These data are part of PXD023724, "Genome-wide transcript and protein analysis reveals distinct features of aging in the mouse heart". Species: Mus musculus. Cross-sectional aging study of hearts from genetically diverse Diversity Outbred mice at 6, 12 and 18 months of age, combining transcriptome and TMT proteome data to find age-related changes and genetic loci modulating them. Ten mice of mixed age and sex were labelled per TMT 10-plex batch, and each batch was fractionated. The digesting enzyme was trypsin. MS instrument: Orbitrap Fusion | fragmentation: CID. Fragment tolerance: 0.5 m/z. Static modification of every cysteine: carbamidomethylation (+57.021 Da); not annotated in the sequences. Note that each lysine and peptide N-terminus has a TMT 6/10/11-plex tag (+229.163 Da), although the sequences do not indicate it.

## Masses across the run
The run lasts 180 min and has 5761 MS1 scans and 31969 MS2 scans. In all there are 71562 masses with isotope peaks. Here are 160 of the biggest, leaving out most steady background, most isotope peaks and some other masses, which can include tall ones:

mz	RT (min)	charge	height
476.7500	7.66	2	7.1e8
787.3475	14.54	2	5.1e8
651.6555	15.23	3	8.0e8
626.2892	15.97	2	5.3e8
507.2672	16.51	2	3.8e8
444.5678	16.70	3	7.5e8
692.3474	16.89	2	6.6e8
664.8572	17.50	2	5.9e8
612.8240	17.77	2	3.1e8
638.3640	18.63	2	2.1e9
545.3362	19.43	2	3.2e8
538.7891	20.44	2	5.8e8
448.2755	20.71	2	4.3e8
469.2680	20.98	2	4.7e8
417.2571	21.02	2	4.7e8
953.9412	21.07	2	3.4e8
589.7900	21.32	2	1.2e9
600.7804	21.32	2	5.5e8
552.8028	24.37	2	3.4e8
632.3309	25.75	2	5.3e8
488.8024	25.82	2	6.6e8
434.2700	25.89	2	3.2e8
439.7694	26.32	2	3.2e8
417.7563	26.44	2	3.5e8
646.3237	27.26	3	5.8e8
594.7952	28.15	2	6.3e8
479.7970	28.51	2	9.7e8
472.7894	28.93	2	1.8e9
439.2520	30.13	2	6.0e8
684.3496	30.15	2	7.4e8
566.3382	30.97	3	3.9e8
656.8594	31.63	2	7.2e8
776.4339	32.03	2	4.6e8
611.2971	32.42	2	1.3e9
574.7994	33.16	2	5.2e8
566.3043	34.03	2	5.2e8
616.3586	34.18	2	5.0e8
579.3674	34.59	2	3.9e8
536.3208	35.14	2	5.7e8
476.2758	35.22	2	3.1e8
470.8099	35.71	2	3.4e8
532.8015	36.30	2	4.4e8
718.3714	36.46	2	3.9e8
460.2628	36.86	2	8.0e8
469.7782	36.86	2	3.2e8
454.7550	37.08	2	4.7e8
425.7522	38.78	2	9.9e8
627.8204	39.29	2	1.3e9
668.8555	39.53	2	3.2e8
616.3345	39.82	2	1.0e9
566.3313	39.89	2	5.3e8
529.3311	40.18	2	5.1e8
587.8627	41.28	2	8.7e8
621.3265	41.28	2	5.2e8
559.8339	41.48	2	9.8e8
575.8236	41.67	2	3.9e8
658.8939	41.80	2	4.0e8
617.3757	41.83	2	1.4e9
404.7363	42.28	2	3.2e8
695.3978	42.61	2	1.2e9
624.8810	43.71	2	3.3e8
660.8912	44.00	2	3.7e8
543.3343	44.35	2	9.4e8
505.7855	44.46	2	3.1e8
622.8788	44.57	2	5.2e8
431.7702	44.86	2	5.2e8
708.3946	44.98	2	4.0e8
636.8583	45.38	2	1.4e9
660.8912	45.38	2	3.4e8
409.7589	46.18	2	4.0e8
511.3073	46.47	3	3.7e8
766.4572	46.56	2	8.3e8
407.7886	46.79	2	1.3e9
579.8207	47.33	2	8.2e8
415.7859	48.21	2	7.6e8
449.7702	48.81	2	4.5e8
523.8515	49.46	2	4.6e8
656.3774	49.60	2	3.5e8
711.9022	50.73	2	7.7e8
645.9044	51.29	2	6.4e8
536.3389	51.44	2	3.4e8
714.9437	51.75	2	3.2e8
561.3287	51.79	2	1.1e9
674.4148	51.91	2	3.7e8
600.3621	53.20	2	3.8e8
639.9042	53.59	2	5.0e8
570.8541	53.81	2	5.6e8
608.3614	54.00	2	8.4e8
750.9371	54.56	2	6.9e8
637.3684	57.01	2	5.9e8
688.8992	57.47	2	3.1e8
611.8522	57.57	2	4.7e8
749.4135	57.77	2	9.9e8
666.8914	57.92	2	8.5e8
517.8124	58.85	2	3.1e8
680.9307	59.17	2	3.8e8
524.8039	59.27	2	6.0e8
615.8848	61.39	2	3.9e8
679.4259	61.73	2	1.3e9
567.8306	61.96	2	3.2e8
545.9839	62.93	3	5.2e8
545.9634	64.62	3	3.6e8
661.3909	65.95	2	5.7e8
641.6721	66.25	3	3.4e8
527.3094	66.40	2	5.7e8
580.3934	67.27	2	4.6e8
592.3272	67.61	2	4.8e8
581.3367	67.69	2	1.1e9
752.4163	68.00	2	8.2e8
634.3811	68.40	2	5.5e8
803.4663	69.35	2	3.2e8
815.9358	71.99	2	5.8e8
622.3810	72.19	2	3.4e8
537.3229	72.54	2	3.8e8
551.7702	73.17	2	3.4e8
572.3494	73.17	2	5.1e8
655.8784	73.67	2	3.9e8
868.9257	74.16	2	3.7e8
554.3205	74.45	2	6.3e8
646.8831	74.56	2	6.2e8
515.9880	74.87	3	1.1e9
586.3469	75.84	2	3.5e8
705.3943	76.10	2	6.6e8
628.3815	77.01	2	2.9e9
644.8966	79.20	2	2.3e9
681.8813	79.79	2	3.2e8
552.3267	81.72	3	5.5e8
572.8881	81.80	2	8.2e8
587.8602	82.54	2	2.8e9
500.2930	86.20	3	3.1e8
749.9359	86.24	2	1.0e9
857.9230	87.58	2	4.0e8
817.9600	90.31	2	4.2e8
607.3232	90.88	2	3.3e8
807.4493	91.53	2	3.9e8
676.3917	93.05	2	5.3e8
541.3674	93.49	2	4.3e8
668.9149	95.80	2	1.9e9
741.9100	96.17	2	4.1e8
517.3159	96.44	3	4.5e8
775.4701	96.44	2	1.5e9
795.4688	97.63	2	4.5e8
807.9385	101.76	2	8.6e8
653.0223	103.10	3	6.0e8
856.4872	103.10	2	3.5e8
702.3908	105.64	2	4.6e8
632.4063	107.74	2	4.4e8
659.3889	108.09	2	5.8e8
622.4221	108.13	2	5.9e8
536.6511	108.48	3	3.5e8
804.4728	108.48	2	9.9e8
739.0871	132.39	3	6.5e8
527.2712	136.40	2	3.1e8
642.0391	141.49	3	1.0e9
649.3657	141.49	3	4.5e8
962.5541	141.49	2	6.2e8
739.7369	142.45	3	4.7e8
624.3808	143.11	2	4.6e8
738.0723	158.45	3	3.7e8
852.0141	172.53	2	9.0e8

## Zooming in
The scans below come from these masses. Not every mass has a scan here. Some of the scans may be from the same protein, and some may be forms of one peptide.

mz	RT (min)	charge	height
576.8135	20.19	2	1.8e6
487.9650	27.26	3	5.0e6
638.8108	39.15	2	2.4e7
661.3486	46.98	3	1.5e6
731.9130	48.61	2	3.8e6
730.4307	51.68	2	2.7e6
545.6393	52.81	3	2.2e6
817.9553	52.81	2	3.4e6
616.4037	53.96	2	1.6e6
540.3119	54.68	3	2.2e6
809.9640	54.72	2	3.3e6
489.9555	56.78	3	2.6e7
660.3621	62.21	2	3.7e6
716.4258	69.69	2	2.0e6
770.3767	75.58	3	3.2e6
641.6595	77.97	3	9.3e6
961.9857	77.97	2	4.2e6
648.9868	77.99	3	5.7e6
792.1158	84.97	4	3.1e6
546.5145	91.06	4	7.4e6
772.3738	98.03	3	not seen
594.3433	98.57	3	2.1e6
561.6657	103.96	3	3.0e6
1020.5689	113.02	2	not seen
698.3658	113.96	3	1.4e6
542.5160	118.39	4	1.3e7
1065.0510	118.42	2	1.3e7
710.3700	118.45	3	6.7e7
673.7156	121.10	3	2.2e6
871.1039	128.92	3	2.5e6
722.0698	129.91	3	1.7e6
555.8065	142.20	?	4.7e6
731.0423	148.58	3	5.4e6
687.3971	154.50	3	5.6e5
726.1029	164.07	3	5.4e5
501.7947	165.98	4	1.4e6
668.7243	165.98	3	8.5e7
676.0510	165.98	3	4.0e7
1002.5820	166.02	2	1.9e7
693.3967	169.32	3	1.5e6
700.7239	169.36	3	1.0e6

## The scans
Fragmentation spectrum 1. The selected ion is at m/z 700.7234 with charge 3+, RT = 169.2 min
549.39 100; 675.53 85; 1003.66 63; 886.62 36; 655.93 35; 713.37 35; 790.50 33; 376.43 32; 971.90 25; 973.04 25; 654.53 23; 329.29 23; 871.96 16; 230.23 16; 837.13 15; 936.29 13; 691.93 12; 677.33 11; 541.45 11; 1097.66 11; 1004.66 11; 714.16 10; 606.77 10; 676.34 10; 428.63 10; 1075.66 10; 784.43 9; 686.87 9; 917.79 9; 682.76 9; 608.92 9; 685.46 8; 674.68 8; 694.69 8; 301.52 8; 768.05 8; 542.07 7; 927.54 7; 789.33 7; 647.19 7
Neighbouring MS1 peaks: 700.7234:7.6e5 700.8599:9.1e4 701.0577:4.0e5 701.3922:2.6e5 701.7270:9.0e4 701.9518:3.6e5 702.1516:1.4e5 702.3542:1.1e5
What it could be: {"VVLLFSDGLDDGIEK with a sodium ion in place of a proton (+21.982 Da) (unlocalised)": "high, 90%"}
Ions assigned:
376.43  y1+
675.53  y4+
790.50  y5+
927.54  y6+
1097.66  y8+
549.39  y8++
606.77  y9++
837.13  y13++
886.62  y14++
329.29  b1+
541.45  b3+
654.53  b4+
1003.66  b7+
655.93  b10++
713.37  b11++
647.19  b10-H2O++
789.33  b13-H2O++
676.34  y4+ isotope
1004.66  b7+ isotope

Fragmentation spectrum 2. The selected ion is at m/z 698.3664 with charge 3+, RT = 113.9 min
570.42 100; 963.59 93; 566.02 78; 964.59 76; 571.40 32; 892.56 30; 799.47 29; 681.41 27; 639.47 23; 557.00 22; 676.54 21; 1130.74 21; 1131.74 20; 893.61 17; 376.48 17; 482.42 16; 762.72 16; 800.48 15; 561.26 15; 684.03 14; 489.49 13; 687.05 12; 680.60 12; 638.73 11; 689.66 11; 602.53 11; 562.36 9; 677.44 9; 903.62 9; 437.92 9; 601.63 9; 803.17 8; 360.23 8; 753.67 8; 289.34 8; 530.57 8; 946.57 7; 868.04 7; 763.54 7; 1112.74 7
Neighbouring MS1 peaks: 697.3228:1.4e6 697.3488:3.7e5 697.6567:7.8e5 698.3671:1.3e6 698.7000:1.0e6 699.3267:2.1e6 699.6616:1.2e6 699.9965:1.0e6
What it could be: {"ALDFSEAPSFTQPLANR": "very high, 99%"}
Ions assigned:
289.34  y2+
360.23  y3+
570.42  y5+
799.47  y7+
946.57  y8+
1130.74  y10+
566.02  y10++
601.63  y11++
676.54  b4+
763.54  b5+
892.56  b6+
963.59  b7+
762.72  b12++
681.41  y6-NH3+
1112.74  y10-H2O+
557.00  y10-H2O++
689.66  b11-H2O++
753.67  b12-H2O++
571.40  y5+ isotope
677.44  b4+ isotope
800.48  y7+ isotope
893.61  b6+ isotope

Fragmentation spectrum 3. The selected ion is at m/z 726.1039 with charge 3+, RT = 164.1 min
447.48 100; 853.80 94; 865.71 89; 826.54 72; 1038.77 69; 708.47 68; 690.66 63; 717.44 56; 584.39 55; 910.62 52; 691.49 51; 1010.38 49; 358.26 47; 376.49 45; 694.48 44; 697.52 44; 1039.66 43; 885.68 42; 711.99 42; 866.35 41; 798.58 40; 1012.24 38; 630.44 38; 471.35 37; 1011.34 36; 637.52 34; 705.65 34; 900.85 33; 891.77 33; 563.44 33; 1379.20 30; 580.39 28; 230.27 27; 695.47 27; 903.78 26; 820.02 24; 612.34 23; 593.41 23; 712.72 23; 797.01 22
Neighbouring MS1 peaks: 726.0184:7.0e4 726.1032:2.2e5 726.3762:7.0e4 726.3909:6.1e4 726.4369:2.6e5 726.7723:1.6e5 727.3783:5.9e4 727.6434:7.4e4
What it could be: no reliable match

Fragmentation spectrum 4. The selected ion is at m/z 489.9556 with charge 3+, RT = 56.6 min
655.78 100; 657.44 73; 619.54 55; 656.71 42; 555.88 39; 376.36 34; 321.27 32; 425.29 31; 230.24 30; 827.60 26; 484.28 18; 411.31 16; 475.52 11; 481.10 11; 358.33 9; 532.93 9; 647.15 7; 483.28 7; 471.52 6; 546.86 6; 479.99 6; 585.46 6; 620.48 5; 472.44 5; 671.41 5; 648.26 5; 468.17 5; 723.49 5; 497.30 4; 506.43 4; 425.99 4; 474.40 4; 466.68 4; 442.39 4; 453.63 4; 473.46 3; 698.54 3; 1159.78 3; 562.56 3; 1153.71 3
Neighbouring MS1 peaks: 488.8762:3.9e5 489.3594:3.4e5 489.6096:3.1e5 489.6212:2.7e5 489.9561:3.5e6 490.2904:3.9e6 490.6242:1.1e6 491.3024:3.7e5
What it could be: {"QINLEGSVK and a sodium ion in place of a proton (+21.982 Da), position not fixed by the fragments": "high, 90%"}
Ions assigned:
376.36  y1+
475.52  y2+
562.56  y3+
619.54  y4+
442.39  y6++
555.88  y8++
358.33  b1+
471.52  b2+
585.46  b3+
698.54  b4+
425.29  b5++
497.30  b7++
484.28  precursor-H2O+++
620.48  y4+ isotope

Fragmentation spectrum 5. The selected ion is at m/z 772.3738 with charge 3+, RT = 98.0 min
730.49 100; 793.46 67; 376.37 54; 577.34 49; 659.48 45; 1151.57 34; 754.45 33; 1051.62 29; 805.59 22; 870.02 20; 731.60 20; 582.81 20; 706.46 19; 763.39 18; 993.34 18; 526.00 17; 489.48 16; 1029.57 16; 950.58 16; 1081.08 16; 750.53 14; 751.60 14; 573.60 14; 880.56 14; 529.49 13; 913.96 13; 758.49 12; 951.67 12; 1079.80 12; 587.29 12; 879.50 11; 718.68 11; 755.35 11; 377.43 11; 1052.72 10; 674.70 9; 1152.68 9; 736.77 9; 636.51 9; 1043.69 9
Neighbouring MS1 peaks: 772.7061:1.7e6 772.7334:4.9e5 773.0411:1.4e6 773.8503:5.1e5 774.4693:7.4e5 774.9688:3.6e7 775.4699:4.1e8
What it could be: {"TMDEMGQEIPSDAPWK + a sodium ion in place of a proton (+21.982 Da) (site open)": "high, 90%"}
Ions assigned:
376.37  y1+
659.48  y3+
730.49  y4+
1051.62  y7+
582.81  y8++
805.59  y12++
870.02  y13++
993.34  y15++
577.34  b3+
706.46  b4+
1151.57  b8+
793.46  b12++
377.43  y1+ isotope
731.60  y4+ isotope
1052.72  y7+ isotope
1152.68  b8+ isotope

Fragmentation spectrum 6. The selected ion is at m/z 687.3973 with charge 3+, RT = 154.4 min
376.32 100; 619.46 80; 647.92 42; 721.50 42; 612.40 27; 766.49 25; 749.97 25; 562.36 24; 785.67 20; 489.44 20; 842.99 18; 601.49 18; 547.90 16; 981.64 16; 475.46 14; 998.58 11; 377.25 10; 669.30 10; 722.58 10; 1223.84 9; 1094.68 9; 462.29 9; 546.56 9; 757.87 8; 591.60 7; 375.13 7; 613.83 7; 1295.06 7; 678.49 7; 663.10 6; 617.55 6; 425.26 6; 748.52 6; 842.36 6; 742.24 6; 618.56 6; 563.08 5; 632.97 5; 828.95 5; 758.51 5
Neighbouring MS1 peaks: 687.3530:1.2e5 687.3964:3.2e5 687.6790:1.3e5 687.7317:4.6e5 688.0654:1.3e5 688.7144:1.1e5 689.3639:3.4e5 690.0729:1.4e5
What it could be: {"LLQSNPVLEAFGN[Deamidated]AK": "high, 90%"}
Ions assigned:
376.32  y1+
562.36  y3+
619.46  y4+
766.49  y5+
785.67  b5+
981.64  b7+
1094.68  b8+
547.90  b8++
1223.84  b9+
612.40  b9++
647.92  b10++
721.50  b11++
749.97  b12++
842.99  b14++
601.49  y4-H2O+
748.52  y5-H2O+
377.25  y1+ isotope

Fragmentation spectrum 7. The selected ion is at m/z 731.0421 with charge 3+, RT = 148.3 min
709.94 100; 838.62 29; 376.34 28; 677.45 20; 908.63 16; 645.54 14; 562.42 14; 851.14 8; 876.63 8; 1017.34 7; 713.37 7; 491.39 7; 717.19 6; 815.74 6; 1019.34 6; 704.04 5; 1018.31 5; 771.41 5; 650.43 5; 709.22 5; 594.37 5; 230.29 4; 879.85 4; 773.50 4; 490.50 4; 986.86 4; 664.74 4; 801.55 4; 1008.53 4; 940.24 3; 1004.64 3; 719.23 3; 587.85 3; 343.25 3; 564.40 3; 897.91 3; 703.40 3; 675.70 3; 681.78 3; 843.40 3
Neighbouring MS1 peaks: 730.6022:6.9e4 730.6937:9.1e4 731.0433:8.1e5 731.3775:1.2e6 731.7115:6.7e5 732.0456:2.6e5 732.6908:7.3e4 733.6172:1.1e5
What it could be: no confident match

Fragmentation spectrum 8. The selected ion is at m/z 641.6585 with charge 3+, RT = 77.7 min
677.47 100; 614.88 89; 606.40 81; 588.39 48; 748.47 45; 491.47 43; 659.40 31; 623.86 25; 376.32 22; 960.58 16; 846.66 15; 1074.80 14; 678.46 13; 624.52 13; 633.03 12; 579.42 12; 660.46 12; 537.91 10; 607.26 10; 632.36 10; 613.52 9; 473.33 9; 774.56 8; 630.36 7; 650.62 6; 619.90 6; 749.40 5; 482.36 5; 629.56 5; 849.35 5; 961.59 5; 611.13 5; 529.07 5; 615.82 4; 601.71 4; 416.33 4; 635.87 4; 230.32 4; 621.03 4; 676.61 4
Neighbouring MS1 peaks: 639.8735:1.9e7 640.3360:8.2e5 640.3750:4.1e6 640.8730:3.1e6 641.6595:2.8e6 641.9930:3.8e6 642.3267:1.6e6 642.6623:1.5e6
What it could be: {"LGEMWNNTAADDK": "very high, 99%"}
Ions assigned:
376.32  y1+
491.47  y2+
606.40  y3+
677.47  y4+
748.47  y5+
482.36  y7++
632.36  y9++
846.66  b5+
960.58  b6+
537.91  b7++
588.39  b8++
659.40  b10++
774.56  b12++
416.33  y6-H2O++
529.07  b7-H2O++
579.42  b8-H2O++
614.88  b9-H2O++
650.62  b10-H2O++
473.33  y7-H2O++ or y2-H2O+
635.87  precursor-H2O+++
607.26  y3+ isotope
678.46  y4+ isotope
749.40  y5+ isotope
961.59  b6+ isotope

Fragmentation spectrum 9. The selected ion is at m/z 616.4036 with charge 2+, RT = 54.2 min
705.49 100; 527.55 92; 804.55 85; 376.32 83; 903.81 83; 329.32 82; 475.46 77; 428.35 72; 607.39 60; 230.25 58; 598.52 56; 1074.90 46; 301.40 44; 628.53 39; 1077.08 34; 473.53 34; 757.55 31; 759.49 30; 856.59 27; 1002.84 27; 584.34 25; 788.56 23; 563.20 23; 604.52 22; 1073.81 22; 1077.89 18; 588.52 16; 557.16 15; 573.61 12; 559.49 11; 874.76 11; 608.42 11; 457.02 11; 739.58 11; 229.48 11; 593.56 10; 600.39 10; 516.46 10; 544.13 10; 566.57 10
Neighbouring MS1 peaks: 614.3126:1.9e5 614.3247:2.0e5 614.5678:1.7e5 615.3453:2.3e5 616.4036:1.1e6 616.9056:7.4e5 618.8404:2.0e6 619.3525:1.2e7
What it could be: {"VVVTEVK": "very high, 99%"}
Ions assigned:
376.32  y1+
475.46  y2+
604.52  y3+
705.49  y4+
804.55  y5+
903.81  y6+
329.32  b1+
428.35  b2+
527.55  b3+
628.53  b4+
757.55  b5+
856.59  b6+
739.58  b5-H2O+
301.40  a1+
607.39  precursor-H2O++

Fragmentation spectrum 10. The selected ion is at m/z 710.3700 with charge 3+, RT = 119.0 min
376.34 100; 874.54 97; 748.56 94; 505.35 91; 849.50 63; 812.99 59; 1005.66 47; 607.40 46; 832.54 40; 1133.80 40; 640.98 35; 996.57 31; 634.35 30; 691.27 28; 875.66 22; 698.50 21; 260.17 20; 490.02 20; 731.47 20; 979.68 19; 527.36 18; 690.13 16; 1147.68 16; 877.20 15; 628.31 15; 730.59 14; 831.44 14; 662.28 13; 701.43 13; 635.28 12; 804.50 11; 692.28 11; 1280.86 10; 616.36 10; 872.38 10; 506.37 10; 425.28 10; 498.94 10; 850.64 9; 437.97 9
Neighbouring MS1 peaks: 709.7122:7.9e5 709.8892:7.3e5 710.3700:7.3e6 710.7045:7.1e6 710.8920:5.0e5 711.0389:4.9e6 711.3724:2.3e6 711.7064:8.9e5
What it could be: {"FETPGIMQFTNEEK": "very high, 99%"}
Ions assigned:
376.34  y1+
505.35  y2+
634.35  y3+
849.50  y5+
425.28  y5++
996.57  y6+
498.94  y6++
628.31  y8++
877.20  y13++
607.40  b3+
874.54  b6+
437.97  b6++
1005.66  b7+
640.98  b9++
691.27  b10++
616.36  y3-H2O+
731.47  y4-NH3+
831.44  y5-H2O+
748.56  y4+ or b11++
635.28  y3+ isotope
850.64  y5+ isotope
875.66  b6+ isotope

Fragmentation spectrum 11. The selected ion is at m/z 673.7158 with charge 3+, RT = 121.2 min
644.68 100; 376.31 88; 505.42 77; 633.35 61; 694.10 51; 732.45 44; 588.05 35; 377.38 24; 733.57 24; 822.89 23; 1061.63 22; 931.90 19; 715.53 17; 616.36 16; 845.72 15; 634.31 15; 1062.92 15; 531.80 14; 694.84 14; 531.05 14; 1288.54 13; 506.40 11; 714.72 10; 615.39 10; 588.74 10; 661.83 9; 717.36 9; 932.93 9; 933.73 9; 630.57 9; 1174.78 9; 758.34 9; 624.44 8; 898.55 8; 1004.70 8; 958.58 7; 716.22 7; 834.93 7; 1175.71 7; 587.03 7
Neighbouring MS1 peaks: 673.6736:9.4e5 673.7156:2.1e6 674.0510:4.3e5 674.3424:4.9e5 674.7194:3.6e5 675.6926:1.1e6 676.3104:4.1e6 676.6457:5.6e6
What it could be: {"TSGGQ[Deamidated]SLAELIVQEK": "high, 90%"}
Ions assigned:
376.31  y1+
505.42  y2+
633.35  y3+
732.45  y4+
958.58  y6+
1061.63  b9+
1174.78  b10+
588.05  b10++
644.68  b11++
694.10  b12++
758.34  b13++
822.89  b14++
615.39  y3-H2O+
616.36  y3-NH3+
715.53  y4-NH3+
377.38  y1+ isotope
506.40  y2+ isotope
634.31  y3+ isotope
733.57  y4+ isotope
1175.71  b10+ isotope

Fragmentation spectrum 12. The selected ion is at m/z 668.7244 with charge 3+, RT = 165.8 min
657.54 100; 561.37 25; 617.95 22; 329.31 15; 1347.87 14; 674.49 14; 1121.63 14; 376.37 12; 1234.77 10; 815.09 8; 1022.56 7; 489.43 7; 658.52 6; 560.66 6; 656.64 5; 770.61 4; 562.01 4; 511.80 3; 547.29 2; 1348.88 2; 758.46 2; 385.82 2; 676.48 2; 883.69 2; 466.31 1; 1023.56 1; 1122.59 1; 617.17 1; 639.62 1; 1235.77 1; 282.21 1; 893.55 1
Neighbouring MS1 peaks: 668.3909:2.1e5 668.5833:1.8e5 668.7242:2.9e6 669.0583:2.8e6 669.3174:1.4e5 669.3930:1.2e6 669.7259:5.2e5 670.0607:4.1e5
What it could be: {"FGLEGCEVLIPALK": "very high, 99%"}
Ions assigned:
376.37  y1+
489.43  y2+
560.66  y3+
657.54  y4+
329.31  y4++
770.61  y5+
883.69  y6+
547.29  b3+
676.48  b4+
893.55  b6+
1022.56  b7+
511.80  b7++
1121.63  b8+
561.37  b8++
1234.77  b9+
617.95  b9++
1347.87  b10+
674.49  b10++
1023.56  b7+ isotope
1122.59  b8+ isotope
1235.77  b9+ isotope
1348.88  b10+ isotope

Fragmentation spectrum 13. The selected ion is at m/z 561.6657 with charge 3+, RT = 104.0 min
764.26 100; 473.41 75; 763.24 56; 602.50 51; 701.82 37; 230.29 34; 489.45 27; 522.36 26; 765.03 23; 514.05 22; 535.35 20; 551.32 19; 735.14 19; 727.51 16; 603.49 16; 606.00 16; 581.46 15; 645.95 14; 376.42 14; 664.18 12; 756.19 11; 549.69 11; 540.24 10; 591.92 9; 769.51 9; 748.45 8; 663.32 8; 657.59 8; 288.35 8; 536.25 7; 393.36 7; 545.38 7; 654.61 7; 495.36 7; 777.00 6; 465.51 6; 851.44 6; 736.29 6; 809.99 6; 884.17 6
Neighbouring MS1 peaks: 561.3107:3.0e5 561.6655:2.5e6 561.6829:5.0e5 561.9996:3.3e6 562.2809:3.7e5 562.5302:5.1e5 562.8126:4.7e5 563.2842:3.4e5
What it could be: not identified

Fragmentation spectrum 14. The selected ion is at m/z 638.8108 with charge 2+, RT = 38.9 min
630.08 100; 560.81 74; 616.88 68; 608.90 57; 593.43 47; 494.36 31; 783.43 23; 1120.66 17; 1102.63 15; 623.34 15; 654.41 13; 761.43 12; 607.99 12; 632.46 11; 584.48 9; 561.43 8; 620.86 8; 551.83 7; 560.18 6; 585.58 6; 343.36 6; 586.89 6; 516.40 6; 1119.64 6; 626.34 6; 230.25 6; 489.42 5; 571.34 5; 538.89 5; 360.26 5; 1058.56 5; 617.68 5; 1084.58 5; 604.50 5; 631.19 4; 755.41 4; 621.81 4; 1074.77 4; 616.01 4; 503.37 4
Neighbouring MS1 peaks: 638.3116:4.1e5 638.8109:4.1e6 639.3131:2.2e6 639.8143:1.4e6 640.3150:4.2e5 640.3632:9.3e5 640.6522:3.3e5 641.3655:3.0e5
What it could be: {"ICEEAFTR with a sodium ion in place of a proton (+21.982 Da); the site is not settled": "high, 90%"}
Ions assigned:
494.36  y4+
623.34  y5+
343.36  b1+
503.37  b2+
654.41  b3+
783.43  b4+
1102.63  b7+
1084.58  b7-H2O+
626.34  a3+
755.41  a4+
630.08  precursor-H2O++

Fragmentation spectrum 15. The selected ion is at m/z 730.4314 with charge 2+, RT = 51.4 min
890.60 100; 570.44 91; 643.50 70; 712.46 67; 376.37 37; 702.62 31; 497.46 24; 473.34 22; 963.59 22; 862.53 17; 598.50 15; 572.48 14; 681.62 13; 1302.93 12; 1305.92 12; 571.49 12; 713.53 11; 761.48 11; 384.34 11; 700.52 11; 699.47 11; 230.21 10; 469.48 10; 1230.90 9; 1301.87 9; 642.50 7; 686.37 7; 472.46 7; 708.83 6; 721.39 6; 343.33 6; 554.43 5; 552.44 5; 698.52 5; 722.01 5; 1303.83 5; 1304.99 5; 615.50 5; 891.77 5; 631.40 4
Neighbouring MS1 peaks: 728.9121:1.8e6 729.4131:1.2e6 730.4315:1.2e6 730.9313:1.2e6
What it could be: {"PGITYEPPK": "very high, 99%"}
Ions assigned:
376.37  y1+
473.34  y2+
570.44  y3+
699.47  y4+
862.53  y5+
963.59  y6+
384.34  b2+
497.46  b3+
598.50  b4+
761.48  b5+
890.60  b6+
552.44  y3-H2O+
469.48  a3+
721.39  precursor-H2O++
571.49  y3+ isotope
891.77  b6+ isotope

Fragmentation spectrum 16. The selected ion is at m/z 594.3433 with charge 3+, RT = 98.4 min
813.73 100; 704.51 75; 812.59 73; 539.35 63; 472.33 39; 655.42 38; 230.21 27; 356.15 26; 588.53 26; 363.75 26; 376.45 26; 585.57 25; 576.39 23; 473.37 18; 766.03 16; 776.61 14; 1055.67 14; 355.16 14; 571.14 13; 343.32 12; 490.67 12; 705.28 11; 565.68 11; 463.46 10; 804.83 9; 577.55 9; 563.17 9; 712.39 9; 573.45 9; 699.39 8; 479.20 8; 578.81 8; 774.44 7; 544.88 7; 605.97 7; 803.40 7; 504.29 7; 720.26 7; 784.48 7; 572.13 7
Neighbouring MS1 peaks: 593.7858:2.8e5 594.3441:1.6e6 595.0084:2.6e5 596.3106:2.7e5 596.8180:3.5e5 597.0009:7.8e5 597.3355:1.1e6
What it could be: {"LEVQLQDLQSK with a sodium ion in place of a proton (+21.982 Da); the site is not settled": "high, 90%"}
Ions assigned:
376.45  y1+
463.46  y2+
704.51  y4+
605.97  y8++
655.42  y9++
720.26  y10++
343.32  b1+
472.33  b2+
699.39  b4+
812.59  b5+
539.35  b7++
573.45  y3-H2O+
588.53  precursor-H2O+++

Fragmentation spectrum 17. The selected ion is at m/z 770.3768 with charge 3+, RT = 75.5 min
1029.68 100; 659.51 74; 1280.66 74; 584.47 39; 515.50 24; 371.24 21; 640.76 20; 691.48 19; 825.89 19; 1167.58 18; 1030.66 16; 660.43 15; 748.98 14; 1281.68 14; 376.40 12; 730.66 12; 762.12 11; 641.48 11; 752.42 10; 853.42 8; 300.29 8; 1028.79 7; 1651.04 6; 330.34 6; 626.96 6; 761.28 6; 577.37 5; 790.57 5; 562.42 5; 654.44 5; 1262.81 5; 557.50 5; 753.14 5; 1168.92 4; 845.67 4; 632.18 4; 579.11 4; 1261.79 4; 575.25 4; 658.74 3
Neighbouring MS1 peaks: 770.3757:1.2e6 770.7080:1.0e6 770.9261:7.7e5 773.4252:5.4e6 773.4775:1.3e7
Compared with scan 5, this peptide measures about 5.99 Da lighter. The peaks in common include scan 5's b3+, y1+, y3+ and y4+. Moved by the same mass, divided by the ion's charge: that scan's b12++ to 790.57.
What it could be: {"TMDEM[Oxidation]GQEIPSDAPWK": "high, 85%", "TM[Oxidation]DEMGQEIPSDAPWK": "very low, 15%"}
Ions assigned (best match):
376.40  y1+
562.42  y2+
659.51  y3+
330.34  y3++
730.66  y4+
845.67  y5+
1029.68  y7+
515.50  y7++
577.37  b3+
853.42  b5+
1167.58  b8+
584.47  b8++
1280.66  b9+
640.76  b9++
790.57  b12++
825.89  b13++
691.48  y10-H2O++
575.25  b8-H2O++
660.43  y3+ isotope
1030.66  y7+ isotope
1281.68  b9+ isotope

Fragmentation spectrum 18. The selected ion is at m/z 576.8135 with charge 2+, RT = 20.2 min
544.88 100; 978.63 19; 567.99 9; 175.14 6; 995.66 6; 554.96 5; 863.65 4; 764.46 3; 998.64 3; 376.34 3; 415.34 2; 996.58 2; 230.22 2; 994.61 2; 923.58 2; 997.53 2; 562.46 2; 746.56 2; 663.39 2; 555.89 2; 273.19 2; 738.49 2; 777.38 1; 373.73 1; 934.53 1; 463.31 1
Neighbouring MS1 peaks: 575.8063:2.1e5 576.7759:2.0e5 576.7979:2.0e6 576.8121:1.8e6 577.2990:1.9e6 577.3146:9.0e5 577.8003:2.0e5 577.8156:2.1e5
What it could be: {"GQFTTVDR": "very high, 99%"}
Ions assigned:
175.14  y1+
415.34  b2+
764.46  b5+
863.65  b6+
978.63  b7+
567.99  precursor-H2O++

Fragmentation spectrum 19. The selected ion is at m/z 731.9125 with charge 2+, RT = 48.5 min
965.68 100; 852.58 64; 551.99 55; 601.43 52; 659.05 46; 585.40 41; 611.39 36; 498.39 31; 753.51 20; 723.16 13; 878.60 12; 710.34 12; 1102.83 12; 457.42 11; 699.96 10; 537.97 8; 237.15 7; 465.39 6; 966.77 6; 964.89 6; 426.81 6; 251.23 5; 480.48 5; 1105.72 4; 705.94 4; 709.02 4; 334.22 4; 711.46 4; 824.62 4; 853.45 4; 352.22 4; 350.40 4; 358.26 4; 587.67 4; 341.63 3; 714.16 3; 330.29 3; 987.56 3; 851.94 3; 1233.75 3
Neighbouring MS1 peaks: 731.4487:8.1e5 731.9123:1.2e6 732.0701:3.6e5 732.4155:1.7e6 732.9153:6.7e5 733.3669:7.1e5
What it could be: {"QVQPAVLHVDQ": "very high, 99%"}
Ions assigned:
498.39  y4+
611.39  y5+
710.34  y6+
878.60  y8+
1105.72  y10+
358.26  b1+
457.42  b2+
585.40  b3+
753.51  b5+
852.58  b6+
965.68  b7+
1102.83  b8+
551.99  b8++
601.43  b9++
659.05  b10++
330.29  a1+
824.62  a6+
723.16  precursor-H2O++
711.46  y6+ isotope
853.45  b6+ isotope
966.77  b7+ isotope

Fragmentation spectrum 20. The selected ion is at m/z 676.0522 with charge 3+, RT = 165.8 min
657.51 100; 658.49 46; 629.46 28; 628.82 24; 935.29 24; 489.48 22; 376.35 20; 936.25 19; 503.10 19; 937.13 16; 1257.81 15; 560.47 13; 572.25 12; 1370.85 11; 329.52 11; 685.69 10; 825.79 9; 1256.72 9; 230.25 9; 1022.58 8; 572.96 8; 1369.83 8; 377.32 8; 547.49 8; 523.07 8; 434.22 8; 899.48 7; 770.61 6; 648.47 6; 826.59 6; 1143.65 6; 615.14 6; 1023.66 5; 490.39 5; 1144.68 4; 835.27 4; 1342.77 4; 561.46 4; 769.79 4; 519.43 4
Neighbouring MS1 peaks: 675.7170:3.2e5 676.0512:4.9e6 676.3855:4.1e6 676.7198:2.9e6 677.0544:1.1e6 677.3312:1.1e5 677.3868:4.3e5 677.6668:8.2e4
What it could be: no confident match

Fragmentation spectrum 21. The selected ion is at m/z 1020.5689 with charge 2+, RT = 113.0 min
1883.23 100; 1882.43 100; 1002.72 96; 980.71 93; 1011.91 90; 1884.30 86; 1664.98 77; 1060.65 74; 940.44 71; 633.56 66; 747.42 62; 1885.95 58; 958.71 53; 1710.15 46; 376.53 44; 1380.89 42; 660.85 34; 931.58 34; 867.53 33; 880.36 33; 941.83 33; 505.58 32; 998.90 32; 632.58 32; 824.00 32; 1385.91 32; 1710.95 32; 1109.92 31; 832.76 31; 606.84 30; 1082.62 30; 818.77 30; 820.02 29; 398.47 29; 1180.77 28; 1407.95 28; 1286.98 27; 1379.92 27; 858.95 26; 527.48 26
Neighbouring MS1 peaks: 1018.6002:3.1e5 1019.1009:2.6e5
What it could be: {"TSGGQSLAELIVQEK, carrying a sodium ion in place of a proton (+21.982 Da) at an undetermined site": "high, 90%"}
Ions assigned:
376.53  y1+
527.48  y2+
867.53  y5+
980.71  y6+
1109.92  y7+
1180.77  y8+
1380.89  y10+
1710.15  y14+
747.42  b6+
931.58  b8+
1060.65  b9+
1286.98  b11+
1385.91  b12+
1664.98  b14+
1011.91  precursor-H2O++
1710.95  y14+ isotope

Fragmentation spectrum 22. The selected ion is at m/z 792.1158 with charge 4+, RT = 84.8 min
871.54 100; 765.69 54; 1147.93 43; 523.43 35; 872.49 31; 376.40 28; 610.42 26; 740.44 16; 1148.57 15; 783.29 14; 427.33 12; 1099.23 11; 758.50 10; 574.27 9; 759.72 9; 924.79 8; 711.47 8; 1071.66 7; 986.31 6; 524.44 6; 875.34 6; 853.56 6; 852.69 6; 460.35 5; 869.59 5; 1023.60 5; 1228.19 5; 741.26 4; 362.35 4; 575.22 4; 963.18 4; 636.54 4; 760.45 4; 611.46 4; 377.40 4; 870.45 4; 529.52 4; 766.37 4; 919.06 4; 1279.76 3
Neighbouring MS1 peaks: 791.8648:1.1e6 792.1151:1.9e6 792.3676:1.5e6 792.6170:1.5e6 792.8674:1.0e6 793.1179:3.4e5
What it could be: {"SASPEPMRPDGREEDEEEEEEMK selected as M+1": "very low, 35%", "NWDEEDEVEEMGTFSVASEEVM[Oxidation]K selected as M+1": "very low, 5%"}
Ions assigned (best match):
376.40  y1+
636.54  y3+
765.69  y4+
1023.60  y6+
1071.66  b17++
1279.76  b10-H2O+
740.44  y16-H2O+++ or y16-NH3+++
377.40  y1+ isotope

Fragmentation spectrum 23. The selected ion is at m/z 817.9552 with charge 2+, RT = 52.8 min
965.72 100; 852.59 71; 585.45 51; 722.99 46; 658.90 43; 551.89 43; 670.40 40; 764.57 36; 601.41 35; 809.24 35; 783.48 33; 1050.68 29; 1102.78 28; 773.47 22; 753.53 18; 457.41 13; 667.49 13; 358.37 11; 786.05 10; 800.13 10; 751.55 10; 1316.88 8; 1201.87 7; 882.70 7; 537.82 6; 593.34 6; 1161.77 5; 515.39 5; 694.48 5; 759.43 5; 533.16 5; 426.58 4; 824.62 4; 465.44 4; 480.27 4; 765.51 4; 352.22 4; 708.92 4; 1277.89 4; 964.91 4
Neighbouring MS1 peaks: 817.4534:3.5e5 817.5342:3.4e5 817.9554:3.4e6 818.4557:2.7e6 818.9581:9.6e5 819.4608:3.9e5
Compared with scan 19, this peptide measures about 172.09 Da heavier. The peaks in common include that scan's b3+, b5+, b6+, b7+, b8+, b8++, b9++ and b10++. Moved by the same mass: scan 19's y4+ to 670.40 (y6+ here), y5+ to 783.48 (y7+ here), y6+ to 882.70 (y8+ here), y8+ to 1050.68 (y10+ here), y10+ to 1277.89 (y12+ here).
What it could be: {"QVQPAVLHVDQTA": "very high, 99%"}
Ions assigned:
670.40  y6+
783.48  y7+
882.70  y8+
1050.68  y10+
1277.89  y12+
358.37  b1+
457.41  b2+
585.45  b3+
753.53  b5+
852.59  b6+
965.72  b7+
1102.78  b8+
551.89  b8++
1201.87  b9+
601.41  b9++
1316.88  b10+
658.90  b10++
722.99  b11++
773.47  b12++
515.39  y5-H2O+
1161.77  y11-NH3+
824.62  a6+
809.24  precursor-H2O++

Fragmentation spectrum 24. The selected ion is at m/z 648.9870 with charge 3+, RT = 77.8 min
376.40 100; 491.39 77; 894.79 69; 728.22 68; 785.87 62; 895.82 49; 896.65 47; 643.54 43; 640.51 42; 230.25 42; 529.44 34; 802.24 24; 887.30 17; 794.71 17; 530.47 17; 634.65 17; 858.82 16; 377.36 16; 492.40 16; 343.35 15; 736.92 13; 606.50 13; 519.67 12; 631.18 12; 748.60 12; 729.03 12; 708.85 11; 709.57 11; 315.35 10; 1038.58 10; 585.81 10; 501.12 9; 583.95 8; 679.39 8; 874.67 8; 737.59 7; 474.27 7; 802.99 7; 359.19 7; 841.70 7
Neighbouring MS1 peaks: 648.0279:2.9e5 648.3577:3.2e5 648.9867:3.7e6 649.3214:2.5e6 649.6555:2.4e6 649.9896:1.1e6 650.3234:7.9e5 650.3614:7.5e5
What it could be: unknown

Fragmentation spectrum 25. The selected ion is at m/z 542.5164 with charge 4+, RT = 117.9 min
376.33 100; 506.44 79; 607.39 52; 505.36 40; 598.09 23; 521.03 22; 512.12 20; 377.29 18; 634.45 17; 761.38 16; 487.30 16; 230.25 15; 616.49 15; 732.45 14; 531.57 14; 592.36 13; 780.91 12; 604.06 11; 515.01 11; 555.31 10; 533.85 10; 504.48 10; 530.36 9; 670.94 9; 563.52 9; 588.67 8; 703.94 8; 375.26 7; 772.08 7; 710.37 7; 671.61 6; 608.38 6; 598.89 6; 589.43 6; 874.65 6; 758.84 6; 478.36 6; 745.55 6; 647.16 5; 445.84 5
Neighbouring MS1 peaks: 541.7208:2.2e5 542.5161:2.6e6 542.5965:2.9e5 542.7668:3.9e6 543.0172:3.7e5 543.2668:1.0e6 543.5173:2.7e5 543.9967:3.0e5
Relative to scan 10, this peptide measures about 37.95 Da heavier. Shared peaks include scan 10's b3+, b6+, y1+ and y2+.
What it could be: {"FETPGIMQFTNEEK plus a calcium ion in place of two protons (+37.947 Da), site not determined": "high, 90%"}
Ions assigned:
376.33  y1+
505.36  y2+
703.94  y9++
732.45  y10++
780.91  y11++
506.44  b2+
607.39  b3+
761.38  b5+
874.65  b6+
487.30  y2-H2O+
772.08  y11-H2O++
478.36  a2+
608.38  b3+ isotope

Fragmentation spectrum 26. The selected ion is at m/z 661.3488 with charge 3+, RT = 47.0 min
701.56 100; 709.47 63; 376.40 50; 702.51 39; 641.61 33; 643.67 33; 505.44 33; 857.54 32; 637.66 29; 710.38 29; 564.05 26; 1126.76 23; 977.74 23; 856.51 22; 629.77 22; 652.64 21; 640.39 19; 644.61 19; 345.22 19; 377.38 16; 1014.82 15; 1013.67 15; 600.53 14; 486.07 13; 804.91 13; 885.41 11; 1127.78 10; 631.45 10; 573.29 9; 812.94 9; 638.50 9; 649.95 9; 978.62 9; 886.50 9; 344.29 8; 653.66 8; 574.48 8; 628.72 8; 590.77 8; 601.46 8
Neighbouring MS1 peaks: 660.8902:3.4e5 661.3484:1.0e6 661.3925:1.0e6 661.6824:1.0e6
What it could be: {"EQLTPSQLM[Oxidation]GM[Oxidation]EK": "very high, 99%"}
Ions assigned:
376.40  y1+
505.44  y2+
709.47  y4+
856.51  y5+
641.61  y9++
600.53  b3+
701.56  b4+
1013.67  b7+
1126.76  b8+
564.05  b8++
637.66  b9++
628.72  b9-H2O++
377.38  y1+ isotope
702.51  b4+ isotope
710.38  y4+ isotope
1127.78  b8+ isotope

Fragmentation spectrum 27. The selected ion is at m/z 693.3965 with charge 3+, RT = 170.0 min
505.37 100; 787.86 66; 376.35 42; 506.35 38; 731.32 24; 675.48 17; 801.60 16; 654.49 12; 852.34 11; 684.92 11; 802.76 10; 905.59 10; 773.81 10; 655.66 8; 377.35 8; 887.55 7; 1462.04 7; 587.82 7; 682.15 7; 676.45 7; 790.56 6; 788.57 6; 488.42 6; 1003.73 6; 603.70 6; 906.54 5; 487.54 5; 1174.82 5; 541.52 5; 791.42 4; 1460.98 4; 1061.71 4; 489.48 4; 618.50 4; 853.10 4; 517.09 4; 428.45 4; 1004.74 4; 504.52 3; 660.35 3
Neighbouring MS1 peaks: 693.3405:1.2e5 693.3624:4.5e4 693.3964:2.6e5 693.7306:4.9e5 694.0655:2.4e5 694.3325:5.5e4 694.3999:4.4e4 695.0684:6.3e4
Compared with scan 1, this peptide measures about 21.98 Da lighter. The peaks in common include scan 1's b3+, b4+, b7+, y1+, y4+ and y5+. Shifted by that mass: scan 1's y6+ to 905.59.
What it could be: {"VVLLFSDGLDDGIEK": "very high, 99%"}
Ions assigned:
376.35  y1+
505.37  y2+
618.50  y3+
675.48  y4+
790.56  y5+
905.59  y6+
428.45  b2+
541.52  b3+
654.49  b4+
801.60  b5+
1003.73  b7+
1460.98  b12+
731.32  b12++
787.86  b13++
852.34  b14++
488.42  y2-NH3+
887.55  y6-H2O+
377.35  y1+ isotope
506.35  y2+ isotope
676.45  y4+ isotope
802.76  b5+ isotope
906.54  y6+ isotope
1004.74  b7+ isotope

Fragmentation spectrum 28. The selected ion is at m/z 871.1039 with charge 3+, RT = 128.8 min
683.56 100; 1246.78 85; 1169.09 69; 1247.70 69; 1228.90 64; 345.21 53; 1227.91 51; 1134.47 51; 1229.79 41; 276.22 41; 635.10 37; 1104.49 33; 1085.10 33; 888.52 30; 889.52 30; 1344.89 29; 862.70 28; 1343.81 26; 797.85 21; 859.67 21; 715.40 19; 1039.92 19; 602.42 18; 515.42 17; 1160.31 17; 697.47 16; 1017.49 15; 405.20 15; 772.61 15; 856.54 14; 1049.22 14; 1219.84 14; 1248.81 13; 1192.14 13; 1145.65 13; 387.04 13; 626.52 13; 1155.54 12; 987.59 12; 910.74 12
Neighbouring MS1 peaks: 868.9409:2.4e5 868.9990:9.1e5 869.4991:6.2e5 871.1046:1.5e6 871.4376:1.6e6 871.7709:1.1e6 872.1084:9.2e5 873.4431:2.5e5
What it could be: {"DVASLGSQLQDTQELLQEETR, carrying a sodium ion in place of a proton (+21.982 Da) at an undetermined site": "high, 90%"}
Ions assigned:
276.22  y2+
405.20  y3+
888.52  y7+
1017.49  y8+
1145.65  y9+
1246.78  y10+
1049.22  y18++
1134.47  y20++
345.21  b1+
515.42  b3+
602.42  b4+
715.40  b5+
772.61  b6+
859.67  b7+
987.59  b8+
1228.90  b10+
683.56  b11++
797.85  b13++
862.70  b14++
1039.92  b17++
1104.49  b18++
697.47  b5-H2O+
1229.79  b10+ isotope
1247.70  y10+ isotope

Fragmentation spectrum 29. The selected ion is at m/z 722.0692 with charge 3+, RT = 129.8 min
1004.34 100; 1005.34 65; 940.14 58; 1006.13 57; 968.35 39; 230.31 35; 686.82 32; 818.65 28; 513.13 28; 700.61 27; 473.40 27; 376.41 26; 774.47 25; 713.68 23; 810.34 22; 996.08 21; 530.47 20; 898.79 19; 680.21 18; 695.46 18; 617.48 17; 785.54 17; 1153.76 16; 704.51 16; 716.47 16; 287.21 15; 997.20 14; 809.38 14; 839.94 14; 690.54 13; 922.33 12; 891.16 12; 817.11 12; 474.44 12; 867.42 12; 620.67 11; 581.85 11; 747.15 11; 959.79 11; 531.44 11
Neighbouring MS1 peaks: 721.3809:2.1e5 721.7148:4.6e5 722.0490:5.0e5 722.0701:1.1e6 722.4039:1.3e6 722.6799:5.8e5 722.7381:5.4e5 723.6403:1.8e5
What it could be: {"GPGGSSLLIEALSNSGPK with a sodium ion in place of a proton (+21.982 Da); the site is not settled": "high, 90%"}
Ions assigned:
376.41  y1+
473.40  y2+
530.47  y3+
617.48  y4+
818.65  y6+
1153.76  y9+
690.54  y11++
747.15  y12++
891.16  y16++
287.21  b1+
785.54  b7+
581.85  b10++
774.47  b14++
716.47  precursor-H2O+++
474.44  y2+ isotope

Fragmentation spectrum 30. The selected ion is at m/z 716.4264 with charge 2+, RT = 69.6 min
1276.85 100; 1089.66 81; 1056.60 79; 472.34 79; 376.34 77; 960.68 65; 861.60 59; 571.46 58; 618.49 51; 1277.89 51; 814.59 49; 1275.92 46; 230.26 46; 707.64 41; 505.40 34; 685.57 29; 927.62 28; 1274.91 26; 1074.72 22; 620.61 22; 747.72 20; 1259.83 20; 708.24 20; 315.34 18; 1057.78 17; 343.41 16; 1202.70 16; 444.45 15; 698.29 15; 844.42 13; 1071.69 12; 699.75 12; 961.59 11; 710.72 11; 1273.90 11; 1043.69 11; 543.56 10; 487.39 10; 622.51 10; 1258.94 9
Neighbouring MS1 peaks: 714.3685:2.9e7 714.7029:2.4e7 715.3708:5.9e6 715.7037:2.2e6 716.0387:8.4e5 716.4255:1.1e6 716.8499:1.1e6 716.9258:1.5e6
What it could be: {"LEVNELEK": "very high, 99%"}
Ions assigned:
376.34  y1+
505.40  y2+
618.49  y3+
747.72  y4+
861.60  y5+
960.68  y6+
1089.66  y7+
343.41  b1+
472.34  b2+
571.46  b3+
685.57  b4+
814.59  b5+
927.62  b6+
1056.60  b7+
487.39  y2-H2O+
1071.69  y7-H2O+
315.34  a1+
444.45  a2+
543.56  a3+
707.64  precursor-H2O++
961.59  y6+ isotope
1057.78  b7+ isotope

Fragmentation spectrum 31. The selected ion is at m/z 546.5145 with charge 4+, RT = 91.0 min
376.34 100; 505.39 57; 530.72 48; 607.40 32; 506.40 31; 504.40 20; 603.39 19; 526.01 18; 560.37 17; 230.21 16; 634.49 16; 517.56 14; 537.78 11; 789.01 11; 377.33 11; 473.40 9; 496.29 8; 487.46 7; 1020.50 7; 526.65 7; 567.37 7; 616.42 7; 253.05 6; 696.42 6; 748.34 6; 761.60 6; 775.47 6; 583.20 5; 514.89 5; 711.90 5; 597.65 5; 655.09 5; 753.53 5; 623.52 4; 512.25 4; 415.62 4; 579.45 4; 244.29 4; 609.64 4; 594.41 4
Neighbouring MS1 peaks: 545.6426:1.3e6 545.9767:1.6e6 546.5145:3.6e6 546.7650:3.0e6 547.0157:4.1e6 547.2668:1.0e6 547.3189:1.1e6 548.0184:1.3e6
What it could be: no confident match

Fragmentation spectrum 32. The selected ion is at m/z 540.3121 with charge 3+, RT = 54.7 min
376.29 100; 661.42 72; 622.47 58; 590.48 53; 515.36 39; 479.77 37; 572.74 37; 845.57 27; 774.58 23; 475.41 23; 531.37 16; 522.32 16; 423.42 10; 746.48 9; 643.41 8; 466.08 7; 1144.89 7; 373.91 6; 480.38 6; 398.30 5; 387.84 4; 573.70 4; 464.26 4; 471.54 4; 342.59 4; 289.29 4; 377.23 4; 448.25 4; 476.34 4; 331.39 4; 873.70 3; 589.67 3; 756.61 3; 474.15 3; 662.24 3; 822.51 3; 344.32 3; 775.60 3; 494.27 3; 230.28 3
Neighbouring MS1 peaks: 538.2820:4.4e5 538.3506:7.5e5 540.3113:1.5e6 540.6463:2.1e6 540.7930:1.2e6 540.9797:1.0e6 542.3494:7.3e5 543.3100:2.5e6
What it could be: {"PASNM[Oxidation]VIADVK": "high, 90%", "EDWNVRITK": "very low, 5%"}
Ions assigned (best match):
376.29  y1+
475.41  y2+
590.48  y3+
661.42  y4+
331.39  y4++
774.58  y5+
387.84  y5++
873.70  y6+
398.30  b2+
746.48  b5+
373.91  b5++
845.57  b6+
423.42  b6++
479.77  b7++
515.36  b8++
572.74  b9++
622.47  b10++
643.41  y4-H2O+
756.61  y5-H2O+
377.23  y1+ isotope
476.34  y2+ isotope
662.24  y4+ isotope
775.60  y5+ isotope

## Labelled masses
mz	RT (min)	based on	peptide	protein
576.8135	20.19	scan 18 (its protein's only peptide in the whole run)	GQFTTVDR	Dop1b (rests on one peptide)
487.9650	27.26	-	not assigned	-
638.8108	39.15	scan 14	ICEEAFTR + a sodium ion in place of a proton (+21.982 Da) (site open)	Ogdh
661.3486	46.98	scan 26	EQLTPSQLM[Oxidation]GM[Oxidation]EK	Tfam
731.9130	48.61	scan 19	QVQPAVLHVDQ	Cavin2
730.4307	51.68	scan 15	PGITYEPPK	Mybpc3
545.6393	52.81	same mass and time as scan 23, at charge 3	QVQPAVLHVDQTA	Cavin2
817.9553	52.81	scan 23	QVQPAVLHVDQTA	Cavin2
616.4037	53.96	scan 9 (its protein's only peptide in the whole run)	VVVTEVK	Nup50 (rests on one peptide)
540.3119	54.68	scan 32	PASNM[Oxidation]VIADVK	Mug1 (or a close relative)
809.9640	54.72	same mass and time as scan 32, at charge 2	PASNM[Oxidation]VIADVK	Mug1 (or a close relative)
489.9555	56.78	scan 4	QINLEGSVK and a sodium ion in place of a proton (+21.982 Da), position not fixed by the fragments	Cavin2
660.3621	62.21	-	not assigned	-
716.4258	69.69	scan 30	LEVNELEK	Lum
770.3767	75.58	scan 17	TMDEM[Oxidation]GQEIPSDAPWK (site uncertain)	Maob
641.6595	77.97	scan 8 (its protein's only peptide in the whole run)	LGEMWNNTAADDK	Hmgb1 (rests on one peptide)
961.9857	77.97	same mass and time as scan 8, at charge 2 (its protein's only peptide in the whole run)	LGEMWNNTAADDK	Hmgb1 (rests on one peptide)
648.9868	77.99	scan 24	not assigned	-
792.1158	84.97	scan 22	SASPEPMRPDGREEDEEEEEEMK selected as M+1 (only a guess)	-
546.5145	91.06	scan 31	not assigned	-
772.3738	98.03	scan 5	TMDEMGQEIPSDAPWK + a sodium ion in place of a proton (+21.982 Da) (site open)	Maob
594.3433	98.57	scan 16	LEVQLQDLQSK plus a sodium ion in place of a proton (+21.982 Da), site not determined	Myh11
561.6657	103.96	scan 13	not assigned	-
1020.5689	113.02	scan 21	TSGGQSLAELIVQEK plus a sodium ion in place of a proton (+21.982 Da), site not determined	Mybpc3
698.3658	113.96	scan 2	ALDFSEAPSFTQPLANR	Mybpc3
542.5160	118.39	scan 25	FETPGIMQFTNEEK + a calcium ion in place of two protons (+37.947 Da) (site open)	Ogdh
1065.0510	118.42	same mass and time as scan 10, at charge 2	FETPGIMQFTNEEK	Ogdh
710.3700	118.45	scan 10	FETPGIMQFTNEEK	Ogdh
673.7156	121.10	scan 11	TSGGQ[Deamidated]SLAELIVQEK	Mybpc3
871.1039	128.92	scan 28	DVASLGSQLQDTQELLQEETR with a sodium ion in place of a proton (+21.982 Da) (unlocalised)	Myh11
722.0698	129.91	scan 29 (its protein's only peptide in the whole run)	GPGGSSLLIEALSNSGPK plus a sodium ion in place of a proton (+21.982 Da), site not determined	Taco1 (rests on one peptide)
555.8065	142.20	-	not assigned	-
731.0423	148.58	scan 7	not assigned	-
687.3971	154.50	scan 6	LLQSNPVLEAFGN[Deamidated]AK	Myo1c (or a close relative)
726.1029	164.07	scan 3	not assigned	-
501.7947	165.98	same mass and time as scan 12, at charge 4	FGLEGCEVLIPALK	Ogdh
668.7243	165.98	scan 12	FGLEGCEVLIPALK	Ogdh
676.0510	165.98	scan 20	not assigned	-
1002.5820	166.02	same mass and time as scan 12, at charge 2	FGLEGCEVLIPALK	Ogdh
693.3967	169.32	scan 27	VVLLFSDGLDDGIEK	Col6a6
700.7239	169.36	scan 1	VVLLFSDGLDDGIEK with a sodium ion in place of a proton (+21.982 Da); the site is not settled	Col6a6

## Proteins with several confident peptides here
- Scans 2, 11, 15 and 21: 3 peptides of Myosin-binding protein C, cardiac-type (Mybpc3, O70468). These scans cover residues 525-539, 1159-1167 and 1170-1186 of its 1270 residues.
- Scans 4, 19 and 23: 3 peptides of Caveolae-associated protein 2 (Cavin2, Q63918). These scans cover residues 83-91 and 406-418 of its 418 residues.
- Scans 10, 12, 14 and 25: 3 peptides of 2-oxoglutarate dehydrogenase complex component E1 (Ogdh, Q60597). These scans cover residues 238-251, 278-291 and 565-572 of its 1023 residues.
- Scans 16 and 28: 2 peptides of Myosin-11 (Myh11, O08638). These scans cover residues 1257-1267 and 1309-1329 of its 1972 residues.